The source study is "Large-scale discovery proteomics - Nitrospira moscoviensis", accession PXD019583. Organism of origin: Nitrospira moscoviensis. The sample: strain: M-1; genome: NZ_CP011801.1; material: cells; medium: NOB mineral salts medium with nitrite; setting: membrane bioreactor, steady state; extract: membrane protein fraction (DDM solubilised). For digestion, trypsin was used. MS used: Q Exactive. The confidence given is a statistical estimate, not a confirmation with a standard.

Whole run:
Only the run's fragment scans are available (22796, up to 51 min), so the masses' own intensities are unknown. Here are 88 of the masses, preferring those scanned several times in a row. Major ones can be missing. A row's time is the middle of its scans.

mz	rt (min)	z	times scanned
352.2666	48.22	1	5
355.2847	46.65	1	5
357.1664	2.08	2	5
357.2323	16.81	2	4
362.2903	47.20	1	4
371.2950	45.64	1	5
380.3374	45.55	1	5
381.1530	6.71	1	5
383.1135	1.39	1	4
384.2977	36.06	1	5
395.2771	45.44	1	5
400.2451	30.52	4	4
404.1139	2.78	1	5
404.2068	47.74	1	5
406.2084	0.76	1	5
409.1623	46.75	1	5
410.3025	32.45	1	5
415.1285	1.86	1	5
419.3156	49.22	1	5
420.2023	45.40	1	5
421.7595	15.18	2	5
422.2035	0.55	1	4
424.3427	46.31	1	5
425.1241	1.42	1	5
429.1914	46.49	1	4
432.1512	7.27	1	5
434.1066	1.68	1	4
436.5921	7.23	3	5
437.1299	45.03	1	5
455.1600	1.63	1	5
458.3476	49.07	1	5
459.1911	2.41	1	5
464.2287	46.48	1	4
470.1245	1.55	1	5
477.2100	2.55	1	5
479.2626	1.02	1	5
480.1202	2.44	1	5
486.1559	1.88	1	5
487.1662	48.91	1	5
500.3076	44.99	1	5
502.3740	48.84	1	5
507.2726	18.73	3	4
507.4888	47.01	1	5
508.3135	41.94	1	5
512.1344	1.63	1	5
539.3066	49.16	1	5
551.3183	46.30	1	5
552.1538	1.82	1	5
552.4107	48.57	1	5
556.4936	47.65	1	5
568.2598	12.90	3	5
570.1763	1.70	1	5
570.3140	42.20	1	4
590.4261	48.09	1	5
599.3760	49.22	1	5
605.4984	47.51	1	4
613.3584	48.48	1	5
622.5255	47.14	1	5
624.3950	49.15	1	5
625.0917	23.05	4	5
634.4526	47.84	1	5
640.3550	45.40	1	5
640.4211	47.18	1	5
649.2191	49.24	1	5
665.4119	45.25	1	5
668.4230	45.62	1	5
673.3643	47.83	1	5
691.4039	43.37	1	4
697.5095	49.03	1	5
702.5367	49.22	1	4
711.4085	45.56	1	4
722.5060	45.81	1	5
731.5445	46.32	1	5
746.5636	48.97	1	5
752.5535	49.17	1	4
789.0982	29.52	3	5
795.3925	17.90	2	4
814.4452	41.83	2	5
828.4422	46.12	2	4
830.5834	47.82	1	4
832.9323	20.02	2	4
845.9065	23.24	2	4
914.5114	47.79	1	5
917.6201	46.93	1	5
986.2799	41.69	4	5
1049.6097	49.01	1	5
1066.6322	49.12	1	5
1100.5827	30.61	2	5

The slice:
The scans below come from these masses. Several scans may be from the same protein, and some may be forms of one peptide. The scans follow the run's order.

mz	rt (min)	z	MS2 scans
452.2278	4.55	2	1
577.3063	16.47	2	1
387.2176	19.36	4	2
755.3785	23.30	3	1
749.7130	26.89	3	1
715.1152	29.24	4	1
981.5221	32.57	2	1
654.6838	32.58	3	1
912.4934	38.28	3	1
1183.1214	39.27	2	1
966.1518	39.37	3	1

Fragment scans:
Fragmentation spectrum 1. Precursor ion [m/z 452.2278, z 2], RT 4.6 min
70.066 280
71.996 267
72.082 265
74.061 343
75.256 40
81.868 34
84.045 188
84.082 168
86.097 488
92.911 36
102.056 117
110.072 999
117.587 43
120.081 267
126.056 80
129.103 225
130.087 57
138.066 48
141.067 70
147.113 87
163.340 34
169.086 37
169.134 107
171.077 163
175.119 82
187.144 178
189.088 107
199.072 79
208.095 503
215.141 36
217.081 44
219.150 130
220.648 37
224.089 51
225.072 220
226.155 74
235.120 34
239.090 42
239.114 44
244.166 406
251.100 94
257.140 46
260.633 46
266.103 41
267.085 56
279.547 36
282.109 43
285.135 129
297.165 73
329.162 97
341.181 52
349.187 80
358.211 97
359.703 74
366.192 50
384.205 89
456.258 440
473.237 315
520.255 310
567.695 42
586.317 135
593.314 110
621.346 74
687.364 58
Rank 1: ESTIDNPK
ID confidence: 0.99
Ions assigned:
86.097,immonium L/I
244.166,y2
74.061,immonium T
473.237,y4
70.066,immonium P
129.103,y1-H2O
84.045,immonium E-H2O
84.082,immonium K-NH3
586.317,y5
102.056,a1
189.088,a2
358.211,y3
147.113,y1
199.072,b2-H2O
226.155,y2-H2O
687.364,y6
130.087,y1-NH3
341.181,y3-NH3
217.081,b2

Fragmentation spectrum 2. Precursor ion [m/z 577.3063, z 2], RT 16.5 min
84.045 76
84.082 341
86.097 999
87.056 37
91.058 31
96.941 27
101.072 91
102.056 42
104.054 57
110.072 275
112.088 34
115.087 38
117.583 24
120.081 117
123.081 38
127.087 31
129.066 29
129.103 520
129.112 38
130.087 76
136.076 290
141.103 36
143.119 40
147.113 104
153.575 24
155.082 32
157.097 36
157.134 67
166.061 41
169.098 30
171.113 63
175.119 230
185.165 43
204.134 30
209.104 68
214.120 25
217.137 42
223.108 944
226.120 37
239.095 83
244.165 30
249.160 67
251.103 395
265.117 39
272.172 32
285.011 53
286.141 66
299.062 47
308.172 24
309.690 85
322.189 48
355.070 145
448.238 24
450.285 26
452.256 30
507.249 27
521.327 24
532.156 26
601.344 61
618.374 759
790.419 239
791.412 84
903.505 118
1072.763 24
Rank 1: SYIGDPAKFR
ID confidence: 0.50
Runners-up: SYLGDPAKFR 0.50
Ions assigned under the best match:
86.097,immonium L/I
223.108,a2
618.374,y5
251.103,b2
84.082,immonium K-NH3
136.076,immonium Y
790.419,y7
175.119,y1
903.505,y8
120.081,immonium F
309.690,y5^2
286.141,int(IGD)
171.113,int(IG)
601.344,y5-NH3
322.189,y2
143.119,int(IG-CO)
141.103,int(PA-CO)
112.088,immonium R-NH3
452.256,y8^2
169.098,int(PA)
450.285,y3
521.327,y4

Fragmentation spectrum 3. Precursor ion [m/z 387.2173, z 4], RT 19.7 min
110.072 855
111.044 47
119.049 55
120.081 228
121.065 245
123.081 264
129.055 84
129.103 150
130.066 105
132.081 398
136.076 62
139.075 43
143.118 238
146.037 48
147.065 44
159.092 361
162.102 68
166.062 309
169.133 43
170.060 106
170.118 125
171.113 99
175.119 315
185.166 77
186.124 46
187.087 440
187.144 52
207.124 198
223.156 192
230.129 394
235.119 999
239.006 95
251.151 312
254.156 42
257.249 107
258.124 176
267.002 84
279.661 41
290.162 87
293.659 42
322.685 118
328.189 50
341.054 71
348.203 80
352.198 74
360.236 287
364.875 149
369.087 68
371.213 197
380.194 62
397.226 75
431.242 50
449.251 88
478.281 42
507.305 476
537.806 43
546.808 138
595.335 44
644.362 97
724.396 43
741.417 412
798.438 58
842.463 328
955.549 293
Rank 1: VAWPHLTPHFGKR
ID confidence: 0.99
Ions assigned:
235.119,int(PH)
110.072,immonium H
507.305,y4
741.417,y6
230.129,int(AW-CO)
159.092,immonium W
842.463,y7
175.119,y1
251.151,int(HL)
955.549,y8
360.236,y3
143.118,a2
120.081,immonium F
207.124,int(PH-CO)
371.213,y6^2
223.156,int(HL-CO)
258.124,int(AW)
364.875,y9^3
546.808,y9^2
322.685,y5^2
171.113,b2
644.362,y5
449.251,int(PHLT)
348.203,int(PHL)
397.226,y10^3
352.198,int(HLT)
186.124,int(GK)
595.335,y10^2
537.806,y9-H2O^2
724.396,y6-NH3
478.281,y8^2
254.156,y4^2

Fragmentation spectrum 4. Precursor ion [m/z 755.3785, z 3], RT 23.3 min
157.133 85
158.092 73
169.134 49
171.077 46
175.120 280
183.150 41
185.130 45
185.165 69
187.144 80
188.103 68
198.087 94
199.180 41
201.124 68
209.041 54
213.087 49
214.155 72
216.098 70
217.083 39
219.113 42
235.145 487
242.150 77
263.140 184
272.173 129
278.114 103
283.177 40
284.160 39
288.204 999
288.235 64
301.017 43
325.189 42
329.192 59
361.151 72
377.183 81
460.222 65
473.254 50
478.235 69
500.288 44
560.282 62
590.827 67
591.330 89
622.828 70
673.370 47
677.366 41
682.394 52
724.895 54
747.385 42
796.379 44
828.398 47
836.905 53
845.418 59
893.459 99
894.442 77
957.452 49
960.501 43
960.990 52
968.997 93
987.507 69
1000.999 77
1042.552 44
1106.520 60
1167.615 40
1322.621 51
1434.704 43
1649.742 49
Rank 1: VYNTIQQGDLRNDVM(+15.99)PDLR isolated at M+1
ID confidence: 0.90
Ions assigned:
288.204,y2
235.145,a2
175.120,y1
263.140,b2
278.114,int(YN)
893.459,y15^2
198.087,int(NT-H2O)
968.997,y17-CH4SO^2
591.330,y10-CH4SO^2 isotope
377.183,b3
242.150,int(IQ)
1000.999,y17^2
158.092,y1-NH3
214.155,int(IQ-CO)
216.098,int(NT)
622.828,y10^2
478.235,b4
188.103,int(NT-CO)
590.827,y10-CH4SO^2
460.222,b4-H2O
836.905,y14^2
682.394,y6-CH4SO
213.087,int(PD)
957.452,y8-H2O
828.398,y14-NH3^2
500.288,y4

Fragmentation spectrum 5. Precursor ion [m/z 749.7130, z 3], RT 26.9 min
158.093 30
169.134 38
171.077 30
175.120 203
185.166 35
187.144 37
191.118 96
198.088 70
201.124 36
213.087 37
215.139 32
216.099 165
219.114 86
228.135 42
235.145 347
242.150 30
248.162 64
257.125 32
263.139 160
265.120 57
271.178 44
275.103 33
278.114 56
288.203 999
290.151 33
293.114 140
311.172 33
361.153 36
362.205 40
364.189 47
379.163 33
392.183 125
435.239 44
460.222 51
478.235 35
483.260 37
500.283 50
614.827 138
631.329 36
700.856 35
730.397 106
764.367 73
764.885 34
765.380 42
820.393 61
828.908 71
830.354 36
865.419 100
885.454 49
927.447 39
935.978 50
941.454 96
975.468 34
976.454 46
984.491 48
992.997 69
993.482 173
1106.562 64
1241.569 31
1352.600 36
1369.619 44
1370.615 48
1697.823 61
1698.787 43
Rank 1: VYNTIQQGDLRNDVMPDLR
ID confidence: 0.99
Ions assigned:
288.203,y2
235.145,a2
175.120,y1
216.099,int(NT)
263.139,b2
614.827,y10^2
730.397,y6
865.419,b15-H2O^2
941.454,y8-H2O
828.908,y14^2
198.088,int(NT-H2O)
992.997,y17^2
820.393,y14-NH3^2
278.114,int(YN)
460.222,b4-H2O
935.978,y16^2
500.283,y4
885.454,y15^2
984.491,y17-NH3^2
271.178,y2-NH3
927.447,y16-NH3^2
187.144,int(TI-CO)
483.260,y4-NH3
213.087,int(PD)
361.153,int(YNT-H2O)
631.329,y5
700.856,y12^2
478.235,b4
764.885,y13^2
379.163,int(YNT)
257.125,int(QQ)
215.139,int(TI)
242.150,int(IQ)
158.093,y1-NH3

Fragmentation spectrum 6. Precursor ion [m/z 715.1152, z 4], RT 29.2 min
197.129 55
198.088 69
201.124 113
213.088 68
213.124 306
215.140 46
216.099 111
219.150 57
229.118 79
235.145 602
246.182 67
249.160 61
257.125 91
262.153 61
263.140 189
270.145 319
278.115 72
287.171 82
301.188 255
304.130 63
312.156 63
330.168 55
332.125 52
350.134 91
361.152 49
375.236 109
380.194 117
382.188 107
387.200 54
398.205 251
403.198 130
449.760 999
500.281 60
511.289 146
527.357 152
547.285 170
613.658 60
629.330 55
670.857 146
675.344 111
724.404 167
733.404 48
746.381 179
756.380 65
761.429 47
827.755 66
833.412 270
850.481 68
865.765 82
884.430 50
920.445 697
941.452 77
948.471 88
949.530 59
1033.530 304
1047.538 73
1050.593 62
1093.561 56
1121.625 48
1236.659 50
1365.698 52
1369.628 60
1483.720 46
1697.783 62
Rank 1: VYNTIQQGDLRNDVMPDLRELPDR
ID confidence: 0.90
Ions assigned:
449.760,y7^2
235.145,a2
263.140,b2
547.285,y9-NH3^2
724.404,int(PDLREL)
670.857,y11^2
865.765,y22^3
827.755,y21^3
756.380,y19^3
613.658,y15^3
500.281,y4
1093.561,y9-NH3
629.330,y5
387.200,y3

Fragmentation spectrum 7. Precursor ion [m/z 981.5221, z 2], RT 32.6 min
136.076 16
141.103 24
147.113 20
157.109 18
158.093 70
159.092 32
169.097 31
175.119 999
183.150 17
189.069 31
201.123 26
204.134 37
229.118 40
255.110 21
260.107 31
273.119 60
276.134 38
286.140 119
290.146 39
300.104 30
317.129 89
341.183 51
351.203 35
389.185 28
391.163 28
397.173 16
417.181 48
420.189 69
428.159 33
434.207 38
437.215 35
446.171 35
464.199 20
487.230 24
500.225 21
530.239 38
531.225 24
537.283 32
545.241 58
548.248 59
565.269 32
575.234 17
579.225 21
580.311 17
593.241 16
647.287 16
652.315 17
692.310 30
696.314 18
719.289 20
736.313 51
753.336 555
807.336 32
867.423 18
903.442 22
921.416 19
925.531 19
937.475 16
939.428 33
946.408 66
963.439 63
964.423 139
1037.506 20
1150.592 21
Rank 1: APISSDKLIGQTVDWFGK
ID confidence: 0.90
Ions assigned:
204.134,y2
351.203,y3
159.092,immonium W
537.283,y4
169.097,b2
141.103,a2
1150.592,y10
147.113,y1
1037.506,y9
925.531,b9
652.315,y5

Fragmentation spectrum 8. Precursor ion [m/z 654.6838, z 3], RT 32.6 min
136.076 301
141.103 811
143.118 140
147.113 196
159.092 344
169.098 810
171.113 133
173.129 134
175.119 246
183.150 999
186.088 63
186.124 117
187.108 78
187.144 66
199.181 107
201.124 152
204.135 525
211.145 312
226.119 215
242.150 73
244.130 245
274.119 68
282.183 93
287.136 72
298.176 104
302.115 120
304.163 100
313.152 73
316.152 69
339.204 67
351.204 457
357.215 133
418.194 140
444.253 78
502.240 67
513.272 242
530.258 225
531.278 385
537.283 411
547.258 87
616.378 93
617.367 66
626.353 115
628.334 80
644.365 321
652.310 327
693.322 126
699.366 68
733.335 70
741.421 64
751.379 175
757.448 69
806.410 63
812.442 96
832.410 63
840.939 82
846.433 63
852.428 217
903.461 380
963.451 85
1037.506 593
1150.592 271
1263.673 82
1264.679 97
Same neutral mass as scan 7, at another charge and at about the same time. Shared peaks include scan 7's b2, y1, y2, y3, y4, y5, y9 and y10.
Rank 1: APISSDKLIGQTVDWFGK
ID confidence: 0.99
Ions assigned:
183.150,int(PI-CO)
141.103,a2
169.098,b2
1037.506,y9
204.135,y2
351.204,y3
537.283,y4
159.092,immonium W
652.310,y5
211.145,int(PI)
1150.592,y10
244.130,int(DK)
852.428,y7
147.113,y1
751.379,y6
201.124,int(IS)
143.118,int(IG-CO)
418.194,int(SSDK)
173.129,int(IS-CO)
357.215,int(DKL)
171.113,int(IG)
302.115,int(DW)
186.124,y2-H2O
298.176,int(PIS)
1264.679,y11 isotope
282.183,b3
963.451,y8-NH3
1263.673,y11
840.939,y15^2
628.334,int(PISSDK)
187.108,y2-NH3
287.136,int(GQT)
316.152,int(TVD)
274.119,int(DW-CO)
699.366,b7
186.088,int(GQ)

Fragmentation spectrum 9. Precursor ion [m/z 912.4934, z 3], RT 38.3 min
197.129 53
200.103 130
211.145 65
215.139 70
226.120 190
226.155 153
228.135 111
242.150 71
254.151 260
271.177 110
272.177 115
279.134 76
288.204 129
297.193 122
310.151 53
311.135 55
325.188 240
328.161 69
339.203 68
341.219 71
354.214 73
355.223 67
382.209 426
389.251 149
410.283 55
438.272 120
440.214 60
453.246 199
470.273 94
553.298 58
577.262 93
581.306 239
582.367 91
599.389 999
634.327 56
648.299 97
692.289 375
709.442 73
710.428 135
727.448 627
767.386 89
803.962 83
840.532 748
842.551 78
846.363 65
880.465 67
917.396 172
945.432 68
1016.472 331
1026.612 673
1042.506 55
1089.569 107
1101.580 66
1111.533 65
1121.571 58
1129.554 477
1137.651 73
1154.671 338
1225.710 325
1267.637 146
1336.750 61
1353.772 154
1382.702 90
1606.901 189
Rank 1: DKEGFDPGAVIPGVQAQWIQPLTIR
ID confidence: 0.99
Ions assigned:
599.389,y5
840.532,y7
1026.612,y8
727.448,y6
1129.554,b11
382.209,int(PGVQ)
692.289,b6
1154.671,y9
1016.472,b10
1225.710,y10
254.151,int(PGV)
325.188,int(PGAV)
581.306,int(PGVQAQ)
453.246,int(PGVQA)
226.120,b2-H2O
1606.901,y14
917.396,b9
1353.772,y11
389.251,y3
710.428,y6-NH3
200.103,int(QA)
288.204,y2
438.272,int(PGAVI)
228.135,int(VQ)
271.177,y2-NH3
577.262,b5
582.367,y5-NH3
1382.702,b14
803.962,y14^2
1137.651,y9-NH3
709.442,y6-H2O
341.219,int(GAVI)
242.150,int(IQ)
215.139,int(LT)
328.161,int(QAQ)
339.203,int(IQP)
355.223,y6-H2O^2
846.363,b8
211.145,int(IP)
1111.533,b11-H2O
1336.750,y11-NH3
197.129,int(LT-H2O)

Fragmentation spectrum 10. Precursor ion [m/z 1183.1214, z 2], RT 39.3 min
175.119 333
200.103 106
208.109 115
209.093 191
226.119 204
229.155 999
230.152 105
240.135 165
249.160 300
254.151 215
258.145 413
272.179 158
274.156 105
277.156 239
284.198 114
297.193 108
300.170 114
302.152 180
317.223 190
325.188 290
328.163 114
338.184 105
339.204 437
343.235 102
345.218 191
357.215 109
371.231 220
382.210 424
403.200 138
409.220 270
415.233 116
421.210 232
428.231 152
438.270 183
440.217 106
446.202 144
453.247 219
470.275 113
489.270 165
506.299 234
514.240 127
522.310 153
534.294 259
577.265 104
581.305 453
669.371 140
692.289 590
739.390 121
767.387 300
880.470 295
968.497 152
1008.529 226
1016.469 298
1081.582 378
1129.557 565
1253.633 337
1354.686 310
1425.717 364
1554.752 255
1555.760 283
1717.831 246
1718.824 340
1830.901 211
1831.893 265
Relative to scan 9, this peptide measures about 370.23 Da lighter. The peaks in common include scan 9's b5, b6, b10 and b11. Shifted by that mass: that scan's y5 to 229.155 (y2 here), y6 to 357.215 (y3 here).
Rank 1: DKEGFDPGAVIPGVQAQWIQPL
ID confidence: 0.85
Ions assigned:
229.155,y2
692.289,b6
1129.557,b11
339.204,y3-H2O
1016.469,b10
226.119,b2-H2O
357.215,y3
577.265,b5

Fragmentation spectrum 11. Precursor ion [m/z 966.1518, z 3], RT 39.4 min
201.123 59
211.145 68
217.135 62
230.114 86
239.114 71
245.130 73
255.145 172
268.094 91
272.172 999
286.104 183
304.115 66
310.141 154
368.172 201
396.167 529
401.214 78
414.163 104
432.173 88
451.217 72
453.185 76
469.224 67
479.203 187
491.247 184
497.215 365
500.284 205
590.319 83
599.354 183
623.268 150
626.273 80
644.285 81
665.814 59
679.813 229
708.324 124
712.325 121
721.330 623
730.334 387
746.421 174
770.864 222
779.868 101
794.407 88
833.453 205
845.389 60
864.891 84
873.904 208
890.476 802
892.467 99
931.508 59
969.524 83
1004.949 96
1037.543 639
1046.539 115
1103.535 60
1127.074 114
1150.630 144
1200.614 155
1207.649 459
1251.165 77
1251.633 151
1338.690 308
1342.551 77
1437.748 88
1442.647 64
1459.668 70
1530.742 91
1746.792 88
Rank 1: (-17.03)-QFHTFSNDRELTVMGLFGSFVVEPR
ID confidence: 0.90
Ions assigned:
272.172,y2
890.476,y8
1037.543,y9
721.330,b12-H2O^2
396.167,b3
1207.649,y11
730.334,b12^2
497.215,b4
1338.690,y12
679.813,b11^2
770.864,b13-H2O^2
873.904,b15^2
833.453,y7
500.284,y4
368.172,a3
479.203,b4-H2O
599.354,y5
746.421,y6
255.145,y2-NH3
1200.614,y21^2
623.268,b10^2
1150.630,y10
1127.074,y20^2
779.868,b13^2
1746.792,b15
1437.748,y13
864.891,b15-H2O^2
644.285,b5
626.273,b5-H2O
401.214,y3
239.114,int(HT)
1459.668,b12
469.224,a4
1442.647,b12-NH3
845.389,b14^2
201.123,int(TV)

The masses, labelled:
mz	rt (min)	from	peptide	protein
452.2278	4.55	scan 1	ESTIDNPK	Plastocyanin-like domain-containing protein (A0A0K2GHG0)
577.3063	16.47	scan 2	SYIGDPAKFR (I or L uncertain)	Plastocyanin-like domain-containing protein (A0A0K2GHG0)
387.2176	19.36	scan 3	VAWPHLTPHFGKR	Plastocyanin-like domain-containing protein (A0A0K2GHG0)
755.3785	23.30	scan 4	VYNTIQQGDLRNDVM(+15.99)PDLR isolated at M+1	Plastocyanin-like domain-containing protein (A0A0K2GHG0)
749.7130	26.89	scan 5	VYNTIQQGDLRNDVMPDLR	Plastocyanin-like domain-containing protein (A0A0K2GHG0)
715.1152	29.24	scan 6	VYNTIQQGDLRNDVMPDLRELPDR	Plastocyanin-like domain-containing protein (A0A0K2GHG0)
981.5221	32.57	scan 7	APISSDKLIGQTVDWFGK	Plastocyanin-like domain-containing protein (A0A0K2GHG0)
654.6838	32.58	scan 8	APISSDKLIGQTVDWFGK	Plastocyanin-like domain-containing protein (A0A0K2GHG0)
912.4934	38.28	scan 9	DKEGFDPGAVIPGVQAQWIQPLTIR	Plastocyanin-like domain-containing protein (A0A0K2GHG0)
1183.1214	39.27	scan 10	DKEGFDPGAVIPGVQAQWIQPL	Plastocyanin-like domain-containing protein (A0A0K2GHG0)
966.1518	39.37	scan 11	(-17.03)-QFHTFSNDRELTVMGLFGSFVVEPR	Plastocyanin-like domain-containing protein (A0A0K2GHG0)

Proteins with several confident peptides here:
- Scans 1, 2, 3, 4, 5, 6, 7, 8, 9, 10 and 11: 9 peptides of Plastocyanin-like domain-containing protein (NITMOv2_3660, A0A0K2GHG0). These scans cover residues 185-209, 279-303, 420-429, 532-555, 561-578, 645-652 and 673-685 of its 1614 residues.